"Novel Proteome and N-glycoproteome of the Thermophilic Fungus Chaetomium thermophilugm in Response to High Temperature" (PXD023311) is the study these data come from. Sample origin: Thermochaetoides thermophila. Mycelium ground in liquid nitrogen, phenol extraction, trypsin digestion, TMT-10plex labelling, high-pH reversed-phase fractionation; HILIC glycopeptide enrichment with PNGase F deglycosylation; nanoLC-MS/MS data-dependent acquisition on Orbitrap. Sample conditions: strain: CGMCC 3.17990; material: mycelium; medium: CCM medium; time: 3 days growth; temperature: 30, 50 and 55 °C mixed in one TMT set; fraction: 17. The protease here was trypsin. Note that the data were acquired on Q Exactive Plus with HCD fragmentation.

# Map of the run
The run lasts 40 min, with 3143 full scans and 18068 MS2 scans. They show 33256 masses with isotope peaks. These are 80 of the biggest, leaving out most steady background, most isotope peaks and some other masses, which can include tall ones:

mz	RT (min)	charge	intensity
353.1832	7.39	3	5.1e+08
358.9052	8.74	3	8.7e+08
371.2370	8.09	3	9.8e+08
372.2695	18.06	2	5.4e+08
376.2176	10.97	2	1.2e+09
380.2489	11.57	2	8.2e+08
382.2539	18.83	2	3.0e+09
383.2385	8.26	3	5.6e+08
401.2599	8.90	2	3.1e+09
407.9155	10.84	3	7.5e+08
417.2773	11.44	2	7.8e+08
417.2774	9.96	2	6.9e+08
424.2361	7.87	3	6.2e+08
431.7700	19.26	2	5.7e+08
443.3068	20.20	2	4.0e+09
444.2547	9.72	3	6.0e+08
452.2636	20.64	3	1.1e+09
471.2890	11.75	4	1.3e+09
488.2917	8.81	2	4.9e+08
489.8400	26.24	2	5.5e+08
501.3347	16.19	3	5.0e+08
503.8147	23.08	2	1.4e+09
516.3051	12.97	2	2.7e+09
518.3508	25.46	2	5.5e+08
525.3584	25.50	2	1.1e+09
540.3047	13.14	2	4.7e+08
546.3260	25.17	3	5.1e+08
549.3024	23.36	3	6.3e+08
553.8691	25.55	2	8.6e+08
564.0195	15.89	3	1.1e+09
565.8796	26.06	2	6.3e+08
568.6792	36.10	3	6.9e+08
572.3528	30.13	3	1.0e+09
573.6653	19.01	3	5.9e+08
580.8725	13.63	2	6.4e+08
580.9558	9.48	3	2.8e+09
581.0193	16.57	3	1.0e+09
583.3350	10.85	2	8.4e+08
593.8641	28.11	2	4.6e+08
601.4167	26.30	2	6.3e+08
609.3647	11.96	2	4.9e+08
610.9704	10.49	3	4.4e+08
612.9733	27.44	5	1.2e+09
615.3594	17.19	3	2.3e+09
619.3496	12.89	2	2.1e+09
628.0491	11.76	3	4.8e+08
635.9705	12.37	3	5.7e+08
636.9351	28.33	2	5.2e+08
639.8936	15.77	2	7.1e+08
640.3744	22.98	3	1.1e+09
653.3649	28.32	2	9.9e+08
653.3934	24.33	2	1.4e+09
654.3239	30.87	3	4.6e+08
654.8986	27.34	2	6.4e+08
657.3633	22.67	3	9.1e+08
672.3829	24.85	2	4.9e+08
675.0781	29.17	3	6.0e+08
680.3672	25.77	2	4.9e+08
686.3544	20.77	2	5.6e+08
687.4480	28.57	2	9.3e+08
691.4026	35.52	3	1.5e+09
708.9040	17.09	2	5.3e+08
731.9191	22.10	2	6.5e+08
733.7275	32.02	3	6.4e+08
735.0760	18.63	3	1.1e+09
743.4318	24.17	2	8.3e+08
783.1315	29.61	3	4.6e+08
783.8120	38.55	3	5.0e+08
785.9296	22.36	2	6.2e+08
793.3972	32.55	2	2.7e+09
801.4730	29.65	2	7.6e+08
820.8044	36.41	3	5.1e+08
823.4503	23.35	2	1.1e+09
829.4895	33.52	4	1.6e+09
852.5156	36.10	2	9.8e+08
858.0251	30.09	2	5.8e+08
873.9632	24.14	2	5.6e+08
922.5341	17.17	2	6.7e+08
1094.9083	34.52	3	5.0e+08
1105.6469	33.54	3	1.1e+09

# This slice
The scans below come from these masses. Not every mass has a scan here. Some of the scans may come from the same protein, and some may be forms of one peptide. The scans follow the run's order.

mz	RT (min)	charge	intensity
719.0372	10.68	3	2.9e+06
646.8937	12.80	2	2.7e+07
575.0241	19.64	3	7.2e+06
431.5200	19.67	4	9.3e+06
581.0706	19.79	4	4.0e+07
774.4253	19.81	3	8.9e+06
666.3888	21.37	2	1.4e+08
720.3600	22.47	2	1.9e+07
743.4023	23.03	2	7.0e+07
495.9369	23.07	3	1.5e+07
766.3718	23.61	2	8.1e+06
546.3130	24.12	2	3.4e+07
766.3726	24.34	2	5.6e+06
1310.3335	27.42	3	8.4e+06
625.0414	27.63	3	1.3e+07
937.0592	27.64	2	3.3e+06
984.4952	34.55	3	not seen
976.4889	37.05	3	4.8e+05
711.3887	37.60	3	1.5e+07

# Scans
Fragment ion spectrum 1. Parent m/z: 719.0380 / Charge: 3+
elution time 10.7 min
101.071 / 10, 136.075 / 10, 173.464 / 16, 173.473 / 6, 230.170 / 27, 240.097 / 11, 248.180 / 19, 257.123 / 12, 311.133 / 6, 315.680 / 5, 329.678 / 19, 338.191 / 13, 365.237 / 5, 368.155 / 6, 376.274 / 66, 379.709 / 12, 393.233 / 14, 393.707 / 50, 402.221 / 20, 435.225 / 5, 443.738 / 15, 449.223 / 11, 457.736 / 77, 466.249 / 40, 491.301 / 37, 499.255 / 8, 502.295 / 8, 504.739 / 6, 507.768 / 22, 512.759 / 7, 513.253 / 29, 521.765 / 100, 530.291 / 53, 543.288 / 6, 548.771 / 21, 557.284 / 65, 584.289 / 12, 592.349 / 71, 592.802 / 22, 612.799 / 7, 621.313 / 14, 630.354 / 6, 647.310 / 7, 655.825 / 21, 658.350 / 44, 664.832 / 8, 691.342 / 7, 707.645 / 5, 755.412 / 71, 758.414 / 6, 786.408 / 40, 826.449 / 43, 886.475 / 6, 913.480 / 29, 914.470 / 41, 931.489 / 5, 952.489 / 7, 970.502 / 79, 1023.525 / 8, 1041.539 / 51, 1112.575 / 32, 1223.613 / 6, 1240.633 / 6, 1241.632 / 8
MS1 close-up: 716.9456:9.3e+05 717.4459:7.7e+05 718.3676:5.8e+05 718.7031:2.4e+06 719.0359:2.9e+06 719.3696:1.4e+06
Sequence: [+229.1629]-YHQQQQAAGSAYTDK[+229.1629] selected as M+1
Match probability: 99%
Identified fragments: 376.274: y1, 491.301: y2, 592.349: y3, 755.412: y4, 826.449: y5, 913.480: y6, 970.502: y7, 1041.539: y8, 1112.575: y9, 1240.633: y10, 393.233: b1, 530.291: b2, 658.350: b3, 329.678: b3(2+), 786.408: b4, 393.707: b4(2+), 914.470: b5, 457.736: b5(2+), 521.765: b6(2+), 557.284: b7(2+), 592.802: b8(2+), 621.313: b9(2+), 664.832: b10(2+), 952.489: y7-18, 1023.525: y8-18, 449.223: b5-17(2+), 512.759: b6-18(2+), 513.253: b6-17(2+), 548.771: b7-17(2+), 584.289: b8-17(2+), 1223.613: b9-18, 612.799: b9-17(2+), 655.825: b10-18(2+), 691.342: b11-18(2+), 365.237: a1, 502.295: a2, 630.354: a3, 758.414: a4, 886.475: a5, 257.123: int. QQ, 101.071: Q immonium, 136.075: Y immonium, 230.170: tag ion, 1241.632: y10+i

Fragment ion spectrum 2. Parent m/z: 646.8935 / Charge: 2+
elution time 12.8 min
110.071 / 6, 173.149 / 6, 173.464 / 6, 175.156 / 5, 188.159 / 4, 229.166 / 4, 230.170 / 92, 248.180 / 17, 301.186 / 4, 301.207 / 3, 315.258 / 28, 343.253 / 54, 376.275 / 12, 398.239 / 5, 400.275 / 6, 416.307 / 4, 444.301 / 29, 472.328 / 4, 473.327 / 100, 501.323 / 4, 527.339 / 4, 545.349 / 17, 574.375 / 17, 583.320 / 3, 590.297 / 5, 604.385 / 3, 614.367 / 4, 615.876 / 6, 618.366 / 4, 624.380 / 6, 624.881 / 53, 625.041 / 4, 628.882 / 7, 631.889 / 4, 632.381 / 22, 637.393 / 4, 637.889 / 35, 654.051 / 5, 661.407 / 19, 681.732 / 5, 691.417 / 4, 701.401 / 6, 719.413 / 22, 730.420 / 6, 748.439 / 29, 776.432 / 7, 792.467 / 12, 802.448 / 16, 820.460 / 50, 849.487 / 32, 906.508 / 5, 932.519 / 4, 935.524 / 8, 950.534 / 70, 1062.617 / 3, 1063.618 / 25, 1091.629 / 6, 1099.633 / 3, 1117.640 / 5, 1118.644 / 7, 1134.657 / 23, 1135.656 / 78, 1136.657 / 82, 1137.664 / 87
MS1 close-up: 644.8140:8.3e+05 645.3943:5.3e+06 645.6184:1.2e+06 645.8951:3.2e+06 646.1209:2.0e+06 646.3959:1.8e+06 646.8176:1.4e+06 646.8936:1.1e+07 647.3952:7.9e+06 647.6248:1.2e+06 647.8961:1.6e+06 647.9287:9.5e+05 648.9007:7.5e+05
Sequence: [+229.1629]-LTTSSTPK[+229.1629]
Match probability: 99%
Identified fragments: 376.275: y1, 473.327: y2, 574.375: y3, 661.407: y4, 748.439: y5, 849.487: y6, 950.534: y7, 343.253: b1, 444.301: b2, 545.349: b3, 632.381: b4, 719.413: b5, 820.460: b6, 932.519: y7-18, 527.339: b3-18, 614.367: b4-18, 701.401: b5-18, 802.448: b6-18, 315.258: a1, 416.307: a2, 604.385: a4, 691.417: a5, 792.467: a6, 637.889: precursor-18(2+), 230.170: tag ion

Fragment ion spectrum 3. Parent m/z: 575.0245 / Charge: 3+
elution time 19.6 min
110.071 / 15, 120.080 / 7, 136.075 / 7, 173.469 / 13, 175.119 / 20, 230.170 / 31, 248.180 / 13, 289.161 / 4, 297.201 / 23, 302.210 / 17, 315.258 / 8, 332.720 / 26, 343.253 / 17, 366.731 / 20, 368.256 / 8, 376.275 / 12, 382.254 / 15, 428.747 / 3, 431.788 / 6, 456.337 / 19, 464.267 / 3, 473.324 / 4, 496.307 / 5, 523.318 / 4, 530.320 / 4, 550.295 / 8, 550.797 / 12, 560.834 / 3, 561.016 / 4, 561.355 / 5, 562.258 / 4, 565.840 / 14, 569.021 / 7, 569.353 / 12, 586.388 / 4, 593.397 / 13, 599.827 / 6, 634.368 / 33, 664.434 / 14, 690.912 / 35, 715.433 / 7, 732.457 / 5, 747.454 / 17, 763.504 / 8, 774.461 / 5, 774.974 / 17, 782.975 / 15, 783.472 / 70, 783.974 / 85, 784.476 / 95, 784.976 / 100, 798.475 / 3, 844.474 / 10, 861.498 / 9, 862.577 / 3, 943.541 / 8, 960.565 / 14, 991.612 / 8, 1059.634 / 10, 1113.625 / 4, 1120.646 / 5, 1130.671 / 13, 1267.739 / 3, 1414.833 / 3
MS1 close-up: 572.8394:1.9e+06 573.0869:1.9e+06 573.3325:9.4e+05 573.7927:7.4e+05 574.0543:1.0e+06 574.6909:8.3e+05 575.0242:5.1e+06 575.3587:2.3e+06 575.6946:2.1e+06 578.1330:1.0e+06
Sequence: [+229.1629]-LLHAVVEEAK[+229.1629]R
Match probability: 99%
Identified fragments: 175.119: y1, 302.210: y3(2+), 732.457: y4, 366.731: y4(2+), 861.498: y5, 960.565: y6, 1059.634: y7, 530.320: y7(2+), 1130.671: y8, 565.840: y8(2+), 1267.739: y9, 634.368: y9(2+), 690.912: y10(2+), 343.253: b1, 456.337: b2, 593.397: b3, 297.201: b3(2+), 664.434: b4, 332.720: b4(2+), 763.504: b5, 382.254: b5(2+), 862.577: b6, 431.788: b6(2+), 991.612: b7, 496.307: b7(2+), 1120.646: b8, 560.834: b8(2+), 774.974: b10(2+), 586.388: y3-17, 715.433: y4-17, 844.474: y5-17, 943.541: y6-17, 315.258: a1, 569.021: precursor-18(3+), 569.353: precursor-17(3+), 110.071: H immonium, 230.170: tag ion

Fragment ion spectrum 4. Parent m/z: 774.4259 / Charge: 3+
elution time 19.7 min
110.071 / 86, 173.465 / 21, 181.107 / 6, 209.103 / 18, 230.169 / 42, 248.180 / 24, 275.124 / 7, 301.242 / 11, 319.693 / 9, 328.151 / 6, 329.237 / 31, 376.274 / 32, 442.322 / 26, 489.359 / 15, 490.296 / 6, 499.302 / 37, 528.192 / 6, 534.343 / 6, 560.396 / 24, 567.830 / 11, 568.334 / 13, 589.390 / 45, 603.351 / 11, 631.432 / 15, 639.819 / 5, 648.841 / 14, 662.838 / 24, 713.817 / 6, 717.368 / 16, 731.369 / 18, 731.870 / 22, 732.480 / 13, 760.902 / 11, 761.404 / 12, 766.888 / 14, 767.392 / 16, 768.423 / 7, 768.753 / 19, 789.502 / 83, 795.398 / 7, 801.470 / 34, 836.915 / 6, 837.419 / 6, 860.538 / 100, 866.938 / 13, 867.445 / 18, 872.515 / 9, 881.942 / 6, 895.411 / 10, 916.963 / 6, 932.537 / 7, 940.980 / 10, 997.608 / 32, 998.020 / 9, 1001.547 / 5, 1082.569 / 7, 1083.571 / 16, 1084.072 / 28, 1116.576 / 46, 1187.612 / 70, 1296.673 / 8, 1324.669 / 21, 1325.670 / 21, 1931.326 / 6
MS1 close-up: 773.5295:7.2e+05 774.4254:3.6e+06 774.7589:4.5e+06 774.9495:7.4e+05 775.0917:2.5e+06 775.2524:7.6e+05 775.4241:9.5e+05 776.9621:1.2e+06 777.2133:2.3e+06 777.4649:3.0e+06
Sequence: [+229.1629]-VIFPDAEDAHHAGTAALK[+229.1629]
Match probability: 99%
Identified fragments: 376.274: y1, 489.359: y2, 560.396: y3, 631.432: y4, 732.480: y5, 789.502: y6, 860.538: y7, 499.302: y8(2+), 567.830: y9(2+), 603.351: y10(2+), 760.902: y13(2+), 866.938: y15(2+), 329.237: b1, 442.322: b2, 589.390: b3, 801.470: b5, 1001.547: b7, 1116.576: b8, 1187.612: b9, 1324.669: b10, 662.838: b10(2+), 731.369: b11(2+), 766.888: b12(2+), 795.398: b13(2+), 916.963: b16(2+), 490.296: y8-18(2+), 836.915: b14-18(2+), 301.242: a1, 1296.673: a10, 768.423: precursor-18(3+), 768.753: precursor-17(3+), 181.107: int. AH-28, 209.103: int. AH, 275.124: int. HH, 528.192: int. PDAED, 110.071: H immonium, 230.169: tag ion, 568.334: y9(2+)+i, 731.870: b11(2+)+i, 761.404: y13(2+)+i, 767.392: b12(2+)+i, 837.419: b14-18(2+)+i, 867.445: y15(2+)+i, 1325.670: b10+i

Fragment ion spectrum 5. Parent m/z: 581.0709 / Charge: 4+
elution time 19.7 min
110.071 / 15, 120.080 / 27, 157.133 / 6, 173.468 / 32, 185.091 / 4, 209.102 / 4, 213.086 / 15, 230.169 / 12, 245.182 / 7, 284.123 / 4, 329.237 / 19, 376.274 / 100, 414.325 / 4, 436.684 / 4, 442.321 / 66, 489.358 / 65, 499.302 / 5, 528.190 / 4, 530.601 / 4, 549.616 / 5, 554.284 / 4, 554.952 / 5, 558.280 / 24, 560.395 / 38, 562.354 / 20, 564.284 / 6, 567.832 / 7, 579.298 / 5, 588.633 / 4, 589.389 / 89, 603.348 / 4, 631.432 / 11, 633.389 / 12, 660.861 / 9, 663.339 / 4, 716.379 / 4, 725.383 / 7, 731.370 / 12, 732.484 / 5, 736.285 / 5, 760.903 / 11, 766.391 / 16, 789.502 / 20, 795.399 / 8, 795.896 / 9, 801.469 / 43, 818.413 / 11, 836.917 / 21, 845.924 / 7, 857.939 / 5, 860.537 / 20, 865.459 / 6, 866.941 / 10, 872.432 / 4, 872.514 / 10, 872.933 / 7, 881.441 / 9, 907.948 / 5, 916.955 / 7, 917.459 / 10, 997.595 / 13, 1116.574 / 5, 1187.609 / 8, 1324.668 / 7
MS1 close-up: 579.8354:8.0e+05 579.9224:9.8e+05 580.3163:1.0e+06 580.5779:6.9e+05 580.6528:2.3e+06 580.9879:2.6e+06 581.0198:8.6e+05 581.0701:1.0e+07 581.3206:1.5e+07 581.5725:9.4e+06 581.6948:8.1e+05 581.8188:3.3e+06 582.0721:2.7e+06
The same neutral mass as scan 4, in a different charge state and at about the same time. The peaks in common include that scan's y5, y6, y7, y8(2+), y9(2+), y10(2+), y13(2+) and y15(2+).
Sequence: [+229.1629]-VIFPDAEDAHHAGTAALK[+229.1629]
Match probability: 99%
Identified fragments: 376.274: y1, 489.358: y2, 245.182: y2(2+), 560.395: y3, 631.432: y4, 732.484: y5, 789.502: y6, 860.537: y7, 997.595: y8, 499.302: y8(2+), 567.832: y9(2+), 603.348: y10(2+), 660.861: y11(2+), 725.383: y12(2+), 760.903: y13(2+), 818.413: y14(2+), 866.941: y15(2+), 329.237: b1, 442.321: b2, 589.389: b3, 801.469: b5, 1116.574: b8, 1187.609: b9, 1324.668: b10, 731.370: b11(2+), 795.399: b13(2+), 530.601: b13(3+), 845.924: b14(2+), 564.284: b14(3+), 881.441: b15(2+), 916.955: b16(2+), 716.379: y12-18(2+), 857.939: y15-18(2+), 836.917: b14-18(2+), 872.432: b15-18(2+), 907.948: b16-18(2+), 414.325: a2, 185.091: int. PD-28, 209.102: int. AH, 213.086: int. PD, 284.123: int. PDA, 528.190: int. PDAED, 110.071: H immonium, 120.080: F immonium, 230.169: tag ion, 795.896: b13(2+)+i, 872.933: b15-18(2+)+i, 917.459: b16(2+)+i

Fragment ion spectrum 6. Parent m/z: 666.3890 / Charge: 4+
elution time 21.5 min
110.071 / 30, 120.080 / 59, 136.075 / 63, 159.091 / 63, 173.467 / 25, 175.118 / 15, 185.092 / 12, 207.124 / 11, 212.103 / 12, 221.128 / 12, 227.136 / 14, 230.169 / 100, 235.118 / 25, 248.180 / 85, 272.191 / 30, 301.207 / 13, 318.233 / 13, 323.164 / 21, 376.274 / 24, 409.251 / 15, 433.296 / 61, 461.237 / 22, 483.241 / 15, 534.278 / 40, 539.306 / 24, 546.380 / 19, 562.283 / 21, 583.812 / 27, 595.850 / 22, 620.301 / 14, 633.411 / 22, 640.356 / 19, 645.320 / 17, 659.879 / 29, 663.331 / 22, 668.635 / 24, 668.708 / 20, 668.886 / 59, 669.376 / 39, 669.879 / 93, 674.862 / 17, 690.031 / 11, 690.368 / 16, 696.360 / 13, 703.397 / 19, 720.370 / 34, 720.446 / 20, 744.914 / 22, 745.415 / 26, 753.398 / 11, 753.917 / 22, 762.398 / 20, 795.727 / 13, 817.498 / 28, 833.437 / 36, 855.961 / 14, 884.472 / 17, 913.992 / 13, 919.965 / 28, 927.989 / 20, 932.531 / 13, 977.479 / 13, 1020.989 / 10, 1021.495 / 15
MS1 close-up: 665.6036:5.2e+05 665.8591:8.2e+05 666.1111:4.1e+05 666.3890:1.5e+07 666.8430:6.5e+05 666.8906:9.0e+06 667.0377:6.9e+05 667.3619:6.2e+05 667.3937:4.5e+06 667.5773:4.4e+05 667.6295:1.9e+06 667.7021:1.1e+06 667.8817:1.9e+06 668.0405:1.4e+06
Sequence: unknown

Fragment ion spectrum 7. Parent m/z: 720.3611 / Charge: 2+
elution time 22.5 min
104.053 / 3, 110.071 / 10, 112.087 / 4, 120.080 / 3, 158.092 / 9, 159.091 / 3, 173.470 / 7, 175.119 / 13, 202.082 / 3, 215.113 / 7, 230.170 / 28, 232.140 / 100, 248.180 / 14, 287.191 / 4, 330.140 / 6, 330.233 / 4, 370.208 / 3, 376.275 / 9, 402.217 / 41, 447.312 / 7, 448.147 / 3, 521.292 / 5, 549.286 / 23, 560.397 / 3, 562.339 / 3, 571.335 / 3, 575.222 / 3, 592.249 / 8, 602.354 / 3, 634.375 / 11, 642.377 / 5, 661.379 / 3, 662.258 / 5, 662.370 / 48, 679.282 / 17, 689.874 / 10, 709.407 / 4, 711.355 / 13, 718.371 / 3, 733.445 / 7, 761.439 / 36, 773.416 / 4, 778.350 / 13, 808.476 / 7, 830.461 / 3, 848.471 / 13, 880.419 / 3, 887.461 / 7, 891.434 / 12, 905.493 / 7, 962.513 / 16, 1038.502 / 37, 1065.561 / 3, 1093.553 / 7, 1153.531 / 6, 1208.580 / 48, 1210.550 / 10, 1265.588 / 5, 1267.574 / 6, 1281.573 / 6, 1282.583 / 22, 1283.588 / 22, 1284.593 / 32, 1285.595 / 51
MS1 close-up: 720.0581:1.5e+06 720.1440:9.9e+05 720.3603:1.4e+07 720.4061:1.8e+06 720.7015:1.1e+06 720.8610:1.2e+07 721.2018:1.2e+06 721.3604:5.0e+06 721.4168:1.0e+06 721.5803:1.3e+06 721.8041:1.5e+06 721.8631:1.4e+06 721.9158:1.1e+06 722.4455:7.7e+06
Sequence: [+229.1629]-GDFLVSGGMDGR
Match probability: 99%
Identified fragments: 175.119: y1, 232.140: y2, 592.249: y6, 679.282: y7, 778.350: y8, 891.434: y9, 1038.502: y10, 1153.531: y11, 287.191: b1, 402.217: b2, 549.286: b3, 662.370: b4, 761.439: b5, 848.471: b6, 905.493: b7, 962.513: b8, 1093.553: b9, 1208.580: b10, 158.092: y1-17, 215.113: y2-17, 330.140: y3-17, 575.222: y6-17, 662.258: y7-17, 830.461: b6-18, 521.292: a3, 634.375: a4, 733.445: a5, 1065.561: a9, 711.355: precursor-18(2+), 202.082: int. SGG, 104.053: M immonium, 112.087: R-17 immonium, 120.080: F immonium, 230.170: tag ion

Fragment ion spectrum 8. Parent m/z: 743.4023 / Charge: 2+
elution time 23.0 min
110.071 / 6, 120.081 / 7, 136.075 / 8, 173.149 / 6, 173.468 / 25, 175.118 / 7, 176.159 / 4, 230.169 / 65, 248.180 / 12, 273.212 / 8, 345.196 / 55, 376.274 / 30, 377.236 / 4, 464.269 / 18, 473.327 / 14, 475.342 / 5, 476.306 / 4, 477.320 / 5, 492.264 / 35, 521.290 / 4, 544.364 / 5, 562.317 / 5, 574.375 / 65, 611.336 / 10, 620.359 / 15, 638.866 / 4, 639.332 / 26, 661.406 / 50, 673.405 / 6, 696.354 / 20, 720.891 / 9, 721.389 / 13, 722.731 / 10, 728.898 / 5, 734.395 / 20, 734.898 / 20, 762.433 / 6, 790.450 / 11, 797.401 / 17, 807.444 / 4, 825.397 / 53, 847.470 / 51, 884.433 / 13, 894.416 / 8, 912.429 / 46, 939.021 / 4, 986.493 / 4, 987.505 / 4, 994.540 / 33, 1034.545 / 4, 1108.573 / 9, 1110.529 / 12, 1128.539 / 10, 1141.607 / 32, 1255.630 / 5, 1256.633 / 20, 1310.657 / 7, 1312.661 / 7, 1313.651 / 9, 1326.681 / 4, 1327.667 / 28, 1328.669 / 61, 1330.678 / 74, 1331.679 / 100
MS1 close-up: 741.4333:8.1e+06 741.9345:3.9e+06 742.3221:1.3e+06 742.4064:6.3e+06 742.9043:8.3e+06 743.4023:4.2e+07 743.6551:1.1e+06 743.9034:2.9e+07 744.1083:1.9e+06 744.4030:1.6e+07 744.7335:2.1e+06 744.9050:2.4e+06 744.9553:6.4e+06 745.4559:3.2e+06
Sequence: [+229.1629]-DFFGESPTK[+229.1629]
Match probability: 99%
Identified fragments: 376.274: y1, 477.320: y2, 574.375: y3, 661.406: y4, 790.450: y5, 847.470: y6, 994.540: y7, 1141.607: y8, 345.196: b1, 492.264: b2, 639.332: b3, 696.354: b4, 825.397: b5, 912.429: b6, 1110.529: b8, 894.416: b6-18, 464.269: a2, 611.336: a3, 797.401: a5, 884.433: a6, 734.395: precursor-18(2+), 120.081: F immonium, 230.169: tag ion, 734.898: precursor-18(2+)+i

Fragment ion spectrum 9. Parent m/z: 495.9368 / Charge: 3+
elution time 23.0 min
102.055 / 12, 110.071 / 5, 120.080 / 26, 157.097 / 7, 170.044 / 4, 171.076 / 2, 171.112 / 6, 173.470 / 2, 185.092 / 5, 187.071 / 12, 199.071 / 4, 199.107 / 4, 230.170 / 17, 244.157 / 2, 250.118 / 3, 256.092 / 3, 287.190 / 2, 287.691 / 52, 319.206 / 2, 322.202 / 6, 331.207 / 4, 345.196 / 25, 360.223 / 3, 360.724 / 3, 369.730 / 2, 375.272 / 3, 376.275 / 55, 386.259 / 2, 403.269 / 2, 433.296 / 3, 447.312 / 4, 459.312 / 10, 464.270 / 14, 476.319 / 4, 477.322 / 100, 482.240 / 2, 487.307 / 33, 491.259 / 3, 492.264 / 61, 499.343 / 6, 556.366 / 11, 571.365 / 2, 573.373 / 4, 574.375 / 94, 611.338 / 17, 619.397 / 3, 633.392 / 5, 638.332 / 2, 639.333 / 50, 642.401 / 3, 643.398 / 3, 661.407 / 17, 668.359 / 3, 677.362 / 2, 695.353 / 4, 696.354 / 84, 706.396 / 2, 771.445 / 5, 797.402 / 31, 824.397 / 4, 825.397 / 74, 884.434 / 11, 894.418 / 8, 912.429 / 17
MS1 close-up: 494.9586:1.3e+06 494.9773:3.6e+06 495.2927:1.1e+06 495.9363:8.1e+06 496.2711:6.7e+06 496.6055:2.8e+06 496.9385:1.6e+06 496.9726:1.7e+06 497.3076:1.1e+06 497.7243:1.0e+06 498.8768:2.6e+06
Same neutral mass as scan 8, at another charge and at about the same time. The peaks in common include scan 8's b3, b4, b5, b6, y1, y2, y3 and y4.
Sequence: [+229.1629]-DFFGESPTK[+229.1629]
Match probability: 99%
Identified fragments: 376.275: y1, 477.322: y2, 574.375: y3, 287.691: y3(2+), 661.407: y4, 331.207: y4(2+), 345.196: b1, 492.264: b2, 639.333: b3, 696.354: b4, 825.397: b5, 912.429: b6, 459.312: y2-18, 556.366: y3-18, 643.398: y4-18, 322.202: y4-18(2+), 894.418: b6-18, 464.270: a2, 611.338: a3, 668.359: a4, 797.402: a5, 884.434: a6, 157.097: int. SP-28, 171.112: int. PT-28, 185.092: int. SP, 187.071: int. GE, 199.107: int. PT, 102.055: E immonium, 120.080: F immonium, 230.170: tag ion

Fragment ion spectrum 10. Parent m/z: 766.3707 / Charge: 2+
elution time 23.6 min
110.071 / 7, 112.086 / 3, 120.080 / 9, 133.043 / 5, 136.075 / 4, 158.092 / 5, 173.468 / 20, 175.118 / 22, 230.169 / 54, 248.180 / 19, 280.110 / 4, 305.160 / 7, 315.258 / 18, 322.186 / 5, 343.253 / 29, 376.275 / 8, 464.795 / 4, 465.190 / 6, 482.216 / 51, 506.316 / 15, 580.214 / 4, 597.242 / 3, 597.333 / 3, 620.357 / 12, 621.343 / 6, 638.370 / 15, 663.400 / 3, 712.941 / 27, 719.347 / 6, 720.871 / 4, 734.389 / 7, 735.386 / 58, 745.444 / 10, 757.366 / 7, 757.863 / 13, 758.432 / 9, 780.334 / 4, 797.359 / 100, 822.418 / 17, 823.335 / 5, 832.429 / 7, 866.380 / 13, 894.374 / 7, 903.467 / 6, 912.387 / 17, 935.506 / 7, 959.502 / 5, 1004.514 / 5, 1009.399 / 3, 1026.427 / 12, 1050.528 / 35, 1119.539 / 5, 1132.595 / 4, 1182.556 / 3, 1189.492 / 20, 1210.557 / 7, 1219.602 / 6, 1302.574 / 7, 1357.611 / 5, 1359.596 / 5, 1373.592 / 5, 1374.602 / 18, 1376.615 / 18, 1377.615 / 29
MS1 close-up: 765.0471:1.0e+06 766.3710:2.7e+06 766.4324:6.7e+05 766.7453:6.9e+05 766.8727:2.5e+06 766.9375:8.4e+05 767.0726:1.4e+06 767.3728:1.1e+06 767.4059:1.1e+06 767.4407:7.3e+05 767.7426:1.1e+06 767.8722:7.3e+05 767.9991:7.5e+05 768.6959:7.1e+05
Sequence: [+229.1629]-LYNN[+0.9840]SIDC[+57.0215]FR
Match probability: 99%
Identified fragments: 175.118: y1, 322.186: y2, 482.216: y3, 597.242: y4, 797.359: y6, 912.387: y7, 1026.427: y8, 1189.492: y9, 343.253: b1, 506.316: b2, 620.357: b3, 735.386: b4, 822.418: b5, 935.506: b6, 1050.528: b7, 1210.557: b8, 158.092: y1-17, 305.160: y2-17, 465.190: y3-17, 580.214: y4-17, 780.334: y6-17, 894.374: y7-18, 1009.399: y8-17, 315.258: a1, 1182.556: a8, 757.366: precursor-18(2+), 757.863: precursor-17(2+), 112.086: R-17 immonium, 120.080: F immonium, 133.043: C(cam) immonium, 136.075: Y immonium, 230.169: tag ion

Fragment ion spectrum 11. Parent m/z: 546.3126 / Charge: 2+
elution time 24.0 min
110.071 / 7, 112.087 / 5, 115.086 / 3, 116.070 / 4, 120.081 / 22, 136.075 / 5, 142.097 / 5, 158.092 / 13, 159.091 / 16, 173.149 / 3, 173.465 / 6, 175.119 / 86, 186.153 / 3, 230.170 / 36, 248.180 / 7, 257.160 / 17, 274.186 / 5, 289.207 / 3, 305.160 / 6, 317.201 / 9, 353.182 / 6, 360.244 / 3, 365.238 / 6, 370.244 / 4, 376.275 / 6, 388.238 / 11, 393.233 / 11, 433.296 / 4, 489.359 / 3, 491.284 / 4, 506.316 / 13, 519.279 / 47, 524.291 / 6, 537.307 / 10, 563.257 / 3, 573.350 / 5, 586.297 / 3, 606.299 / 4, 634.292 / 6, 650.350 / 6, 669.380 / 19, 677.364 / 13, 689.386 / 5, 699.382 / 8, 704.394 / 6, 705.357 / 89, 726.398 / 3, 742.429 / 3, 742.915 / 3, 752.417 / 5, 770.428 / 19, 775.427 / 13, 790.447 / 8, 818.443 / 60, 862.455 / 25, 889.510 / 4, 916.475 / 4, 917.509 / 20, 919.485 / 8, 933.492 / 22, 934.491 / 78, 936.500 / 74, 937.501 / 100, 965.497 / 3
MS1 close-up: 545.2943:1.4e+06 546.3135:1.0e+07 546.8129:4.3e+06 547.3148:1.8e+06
Sequence: [+229.1629]-SAMWIVR
Match probability: 99%
Identified fragments: 175.119: y1, 274.186: y2, 573.350: y4, 704.394: y5, 775.427: y6, 317.201: b1, 388.238: b2, 519.279: b3, 705.357: b4, 818.443: b5, 917.509: b6, 158.092: y1-17, 257.160: y2-17, 370.244: y3-17, 289.207: a1, 360.244: a2, 491.284: a3, 677.364: a4, 790.447: a5, 889.510: a6, 537.307: precursor-18(2+), 112.087: R-17 immonium, 159.091: W immonium, 230.170: tag ion

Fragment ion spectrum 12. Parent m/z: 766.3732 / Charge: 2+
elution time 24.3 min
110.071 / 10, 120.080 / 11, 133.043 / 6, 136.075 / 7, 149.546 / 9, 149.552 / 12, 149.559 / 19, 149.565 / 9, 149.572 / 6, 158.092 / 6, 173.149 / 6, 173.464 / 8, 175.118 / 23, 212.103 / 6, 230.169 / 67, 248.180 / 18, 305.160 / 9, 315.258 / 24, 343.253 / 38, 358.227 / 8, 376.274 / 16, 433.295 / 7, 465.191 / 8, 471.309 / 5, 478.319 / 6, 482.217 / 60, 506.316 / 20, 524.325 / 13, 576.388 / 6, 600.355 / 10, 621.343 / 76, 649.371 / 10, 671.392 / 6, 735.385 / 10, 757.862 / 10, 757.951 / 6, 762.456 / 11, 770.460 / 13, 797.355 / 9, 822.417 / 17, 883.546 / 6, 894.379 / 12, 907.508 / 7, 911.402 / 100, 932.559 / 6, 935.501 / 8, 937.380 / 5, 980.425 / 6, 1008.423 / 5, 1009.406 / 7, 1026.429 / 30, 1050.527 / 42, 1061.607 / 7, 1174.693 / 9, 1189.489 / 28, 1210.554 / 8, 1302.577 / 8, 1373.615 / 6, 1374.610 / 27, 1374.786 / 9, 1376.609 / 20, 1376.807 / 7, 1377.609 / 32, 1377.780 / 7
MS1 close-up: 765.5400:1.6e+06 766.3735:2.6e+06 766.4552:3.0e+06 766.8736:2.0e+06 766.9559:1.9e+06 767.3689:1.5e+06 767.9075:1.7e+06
Same precursor as scan 10. A modification may sit on another residue here, which would move the fragments between the two sites. Recurring here: that scan's b6, b7, b8, y1, y3, y6, y8 and y9.
Sequence: [+229.1629]-LYN[+0.9840]NSIDC[+57.0215]FR
Match probability: 99%
Identified fragments: 175.118: y1, 482.217: y3, 797.355: y6, 911.402: y7, 1026.429: y8, 1189.489: y9, 343.253: b1, 506.316: b2, 621.343: b3, 735.385: b4, 822.417: b5, 935.501: b6, 1050.527: b7, 1210.554: b8, 158.092: y1-17, 305.160: y2-17, 465.191: y3-17, 894.379: y7-17, 1008.423: y8-18, 1009.406: y8-17, 315.258: a1, 478.319: a2, 907.508: a6, 757.862: precursor-17(2+), 120.080: F immonium, 133.043: C(cam) immonium, 136.075: Y immonium, 230.169: tag ion

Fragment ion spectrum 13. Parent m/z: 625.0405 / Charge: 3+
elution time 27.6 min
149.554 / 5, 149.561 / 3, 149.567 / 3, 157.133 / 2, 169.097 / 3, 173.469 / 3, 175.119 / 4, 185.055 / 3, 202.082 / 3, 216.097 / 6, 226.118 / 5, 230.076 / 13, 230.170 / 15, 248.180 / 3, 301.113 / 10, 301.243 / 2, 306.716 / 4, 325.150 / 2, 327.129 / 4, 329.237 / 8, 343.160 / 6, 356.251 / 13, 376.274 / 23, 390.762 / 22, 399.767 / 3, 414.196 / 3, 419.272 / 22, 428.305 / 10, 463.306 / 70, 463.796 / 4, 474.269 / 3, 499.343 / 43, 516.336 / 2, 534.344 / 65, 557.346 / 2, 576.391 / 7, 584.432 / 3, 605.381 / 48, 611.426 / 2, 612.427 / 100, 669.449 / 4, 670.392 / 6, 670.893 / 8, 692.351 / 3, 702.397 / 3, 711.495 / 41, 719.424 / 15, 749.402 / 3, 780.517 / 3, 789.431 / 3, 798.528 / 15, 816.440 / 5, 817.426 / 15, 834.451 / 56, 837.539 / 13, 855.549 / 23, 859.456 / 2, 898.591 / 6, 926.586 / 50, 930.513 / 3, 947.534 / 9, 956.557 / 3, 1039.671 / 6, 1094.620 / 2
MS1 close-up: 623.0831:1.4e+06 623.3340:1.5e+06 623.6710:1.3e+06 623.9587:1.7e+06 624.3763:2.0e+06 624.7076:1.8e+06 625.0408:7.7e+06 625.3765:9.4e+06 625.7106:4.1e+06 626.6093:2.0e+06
Sequence: [+229.1629]-VVAIVSGALN[+0.9840]NAASK[+229.1629]
Match probability: 95%
Identified fragments: 376.274: y1, 463.306: y2, 534.344: y3, 605.381: y4, 719.424: y5, 834.451: y6, 947.534: y7, 474.269: y7(2+), 329.237: b1, 428.305: b2, 499.343: b3, 612.427: b4, 711.495: b5, 798.528: b6, 855.549: b7, 926.586: b8, 1039.671: b9, 516.336: y3-18, 702.397: y5-17, 816.440: y6-18, 817.426: y6-17, 930.513: y7-17, 780.517: b6-18, 837.539: b7-18, 301.243: a1, 584.432: a4, 898.591: a8, 202.082: int. N[+0.9840]N-28, 216.097: int. SGA, 230.076: int. N[+0.9840]N, 301.113: int. N[+0.9840]NA, 343.160: int. LN[+0.9840]N, 414.196: int. ALN[+0.9840]N, 230.170: tag ion

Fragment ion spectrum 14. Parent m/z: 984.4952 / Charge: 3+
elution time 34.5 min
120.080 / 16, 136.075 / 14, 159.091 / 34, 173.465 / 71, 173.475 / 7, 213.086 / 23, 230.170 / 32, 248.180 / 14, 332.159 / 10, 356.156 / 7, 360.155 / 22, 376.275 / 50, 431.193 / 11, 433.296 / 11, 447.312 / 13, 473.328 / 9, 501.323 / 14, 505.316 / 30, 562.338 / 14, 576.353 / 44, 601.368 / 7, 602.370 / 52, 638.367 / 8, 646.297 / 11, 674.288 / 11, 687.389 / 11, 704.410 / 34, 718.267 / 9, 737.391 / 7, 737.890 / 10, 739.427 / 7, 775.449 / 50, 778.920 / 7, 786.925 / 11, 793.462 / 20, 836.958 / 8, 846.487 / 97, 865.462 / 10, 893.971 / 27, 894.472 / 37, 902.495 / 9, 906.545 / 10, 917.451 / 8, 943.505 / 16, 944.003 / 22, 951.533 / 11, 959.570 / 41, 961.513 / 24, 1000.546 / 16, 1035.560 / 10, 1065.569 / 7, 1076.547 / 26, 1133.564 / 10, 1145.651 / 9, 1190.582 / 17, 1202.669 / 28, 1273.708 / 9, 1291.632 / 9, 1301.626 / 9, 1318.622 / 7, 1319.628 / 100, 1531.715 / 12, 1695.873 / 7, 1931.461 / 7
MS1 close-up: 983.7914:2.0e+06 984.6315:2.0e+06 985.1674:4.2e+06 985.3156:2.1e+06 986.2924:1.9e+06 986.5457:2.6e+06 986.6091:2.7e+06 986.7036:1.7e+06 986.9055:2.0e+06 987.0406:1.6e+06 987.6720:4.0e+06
Sequence: [+229.1629]-ISATPFDDGGEPDFAGWLAAQAEK[+229.1629]
Match probability: 99%
Identified fragments: 376.275: y1, 505.316: y2, 576.353: y3, 704.410: y4, 775.449: y5, 959.570: y7, 1145.651: y8, 1202.669: y9, 1273.708: y10, 501.323: b3, 602.370: b4, 846.487: b6, 961.513: b7, 1076.547: b8, 1133.564: b9, 1190.582: b10, 1319.628: b11, 1531.715: b13, 687.389: y4-17, 943.505: b7-18, 1301.626: b11-18, 473.328: a3, 1291.632: a11, 213.086: int. PD, 360.155: int. PFD, 431.193: int. PDFA, 674.288: int. PDFAGW, 120.080: F immonium, 159.091: W immonium, 230.170: tag ion

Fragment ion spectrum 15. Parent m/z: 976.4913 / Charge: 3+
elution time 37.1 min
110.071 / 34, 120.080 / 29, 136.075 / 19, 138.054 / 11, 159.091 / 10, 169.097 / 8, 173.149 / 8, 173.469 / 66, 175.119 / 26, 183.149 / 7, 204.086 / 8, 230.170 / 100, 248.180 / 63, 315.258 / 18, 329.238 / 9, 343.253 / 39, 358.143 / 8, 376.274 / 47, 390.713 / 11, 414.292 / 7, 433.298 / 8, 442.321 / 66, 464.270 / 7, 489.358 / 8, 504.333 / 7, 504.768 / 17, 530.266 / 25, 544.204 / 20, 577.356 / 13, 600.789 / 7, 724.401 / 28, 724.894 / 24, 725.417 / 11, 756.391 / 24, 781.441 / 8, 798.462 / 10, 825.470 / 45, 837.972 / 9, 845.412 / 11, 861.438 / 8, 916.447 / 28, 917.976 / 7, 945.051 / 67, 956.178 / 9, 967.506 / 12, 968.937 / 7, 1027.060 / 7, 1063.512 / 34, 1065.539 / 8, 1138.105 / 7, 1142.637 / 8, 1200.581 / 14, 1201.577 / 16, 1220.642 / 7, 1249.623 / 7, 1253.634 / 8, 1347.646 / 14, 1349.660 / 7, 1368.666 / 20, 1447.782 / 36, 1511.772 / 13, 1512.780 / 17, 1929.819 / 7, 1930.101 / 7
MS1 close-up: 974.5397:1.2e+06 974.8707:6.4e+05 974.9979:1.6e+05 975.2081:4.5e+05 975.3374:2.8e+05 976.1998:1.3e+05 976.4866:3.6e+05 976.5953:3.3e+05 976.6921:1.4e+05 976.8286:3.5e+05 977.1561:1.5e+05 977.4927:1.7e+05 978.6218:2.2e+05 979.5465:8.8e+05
Sequence: [+229.1629]-FSLFTPMEADVLFHFASLDNPSGR
Match probability: 99%
Identified fragments: 175.119: y1, 530.266: y5, 845.412: y8, 916.447: y9, 1063.512: y10, 1200.581: y11, 600.789: y11(2+), 1347.646: y12, 464.270: b2, 577.356: b3, 825.470: b5, 1253.634: b9, 1368.666: b10, 358.143: int. PME, 544.204: int. PMEAD, 110.071: H immonium, 120.080: F immonium, 230.170: tag ion, 1201.577: y11+i

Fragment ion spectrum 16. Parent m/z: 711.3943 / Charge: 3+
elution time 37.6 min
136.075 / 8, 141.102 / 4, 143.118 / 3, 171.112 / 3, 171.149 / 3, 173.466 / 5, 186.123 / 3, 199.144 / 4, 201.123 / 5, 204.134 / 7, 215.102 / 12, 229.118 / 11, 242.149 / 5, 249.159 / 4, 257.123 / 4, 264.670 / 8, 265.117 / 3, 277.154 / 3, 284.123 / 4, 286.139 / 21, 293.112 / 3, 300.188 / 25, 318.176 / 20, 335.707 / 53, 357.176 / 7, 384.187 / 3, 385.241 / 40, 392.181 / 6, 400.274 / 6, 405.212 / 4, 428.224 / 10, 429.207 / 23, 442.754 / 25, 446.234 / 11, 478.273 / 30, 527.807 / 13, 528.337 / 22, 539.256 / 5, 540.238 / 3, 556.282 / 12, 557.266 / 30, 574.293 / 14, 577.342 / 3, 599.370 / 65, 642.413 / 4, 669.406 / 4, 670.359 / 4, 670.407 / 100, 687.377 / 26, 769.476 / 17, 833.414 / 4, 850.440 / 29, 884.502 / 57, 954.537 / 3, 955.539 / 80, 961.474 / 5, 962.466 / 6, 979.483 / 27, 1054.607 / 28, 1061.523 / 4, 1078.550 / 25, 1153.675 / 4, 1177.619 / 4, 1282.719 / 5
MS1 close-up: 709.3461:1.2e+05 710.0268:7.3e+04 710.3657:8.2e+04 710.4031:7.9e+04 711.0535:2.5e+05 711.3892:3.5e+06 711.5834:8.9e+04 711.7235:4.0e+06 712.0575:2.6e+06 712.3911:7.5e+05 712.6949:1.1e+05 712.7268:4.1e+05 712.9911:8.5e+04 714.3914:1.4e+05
Sequence: no confident match

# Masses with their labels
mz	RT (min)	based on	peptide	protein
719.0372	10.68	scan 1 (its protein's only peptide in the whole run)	[+229.1629]-YHQQQQAAGSAYTDK[+229.1629] selected as M+1	MIOS-like alpha-solenoid domain-containing protein (G0S5Z2) (rests on one peptide)
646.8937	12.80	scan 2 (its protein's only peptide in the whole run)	[+229.1629]-LTTSSTPK[+229.1629]	PWWP domain-containing protein (G0S0B8) (rests on one peptide)
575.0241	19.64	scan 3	[+229.1629]-LLHAVVEEAK[+229.1629]R	Putative dihydroorotate protein (G0S7X5)
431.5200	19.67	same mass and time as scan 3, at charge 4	[+229.1629]-LLHAVVEEAK[+229.1629]R	Putative dihydroorotate protein (G0S7X5)
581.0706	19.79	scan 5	[+229.1629]-VIFPDAEDAHHAGTAALK[+229.1629]	Putative dihydroorotate protein (G0S7X5)
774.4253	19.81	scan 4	[+229.1629]-VIFPDAEDAHHAGTAALK[+229.1629]	Putative dihydroorotate protein (G0S7X5)
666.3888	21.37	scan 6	unknown	-
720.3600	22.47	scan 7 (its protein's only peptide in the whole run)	[+229.1629]-GDFLVSGGMDGR	Uncharacterized protein (G0S0R0) (rests on one peptide)
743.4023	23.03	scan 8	[+229.1629]-DFFGESPTK[+229.1629]	Mitochondrial aspartate-glutamate transporter AGC1 (G0SDU1)
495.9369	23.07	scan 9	[+229.1629]-DFFGESPTK[+229.1629]	Mitochondrial aspartate-glutamate transporter AGC1 (G0SDU1)
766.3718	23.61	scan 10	[+229.1629]-LYNN[+0.9840]SIDC[+57.0215]FR	Mitochondrial aspartate-glutamate transporter AGC1 (G0SDU1)
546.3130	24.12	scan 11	[+229.1629]-SAMWIVR	Mitochondrial aspartate-glutamate transporter AGC1 (G0SDU1)
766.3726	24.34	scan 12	[+229.1629]-LYN[+0.9840]NSIDC[+57.0215]FR	Mitochondrial aspartate-glutamate transporter AGC1 (G0SDU1)
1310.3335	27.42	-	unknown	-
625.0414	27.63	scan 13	[+229.1629]-VVAIVSGALN[+0.9840]NAASK[+229.1629]	serine--tRNA ligase (G0S7G2)
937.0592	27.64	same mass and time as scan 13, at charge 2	[+229.1629]-VVAIVSGALN[+0.9840]NAASK[+229.1629]	serine--tRNA ligase (G0S7G2)
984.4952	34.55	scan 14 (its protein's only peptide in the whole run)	[+229.1629]-ISATPFDDGGEPDFAGWLAAQAEK[+229.1629]	Protein kinase domain-containing protein (G0SE77) (rests on one peptide)
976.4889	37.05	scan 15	[+229.1629]-FSLFTPMEADVLFHFASLDNPSGR	Mitochondrial aspartate-glutamate transporter AGC1 (G0SDU1)
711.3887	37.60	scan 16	unknown	-

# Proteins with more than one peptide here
- Scans 3, 4 and 5: 2 peptides of Putative dihydroorotate protein (CTHT_0037330, G0S7X5, Chaetomium thermophilum). These scans cover residues 94-111 and 315-325 of its 499 residues.
- Scans 8, 9, 10, 11, 12 and 15: 4 peptides of Mitochondrial aspartate-glutamate transporter AGC1 (CTHT_0052990, G0SDU1, Chaetomium thermophilum). These scans cover residues 280-303, 384-393, 487-493 and 528-536 of its 698 residues.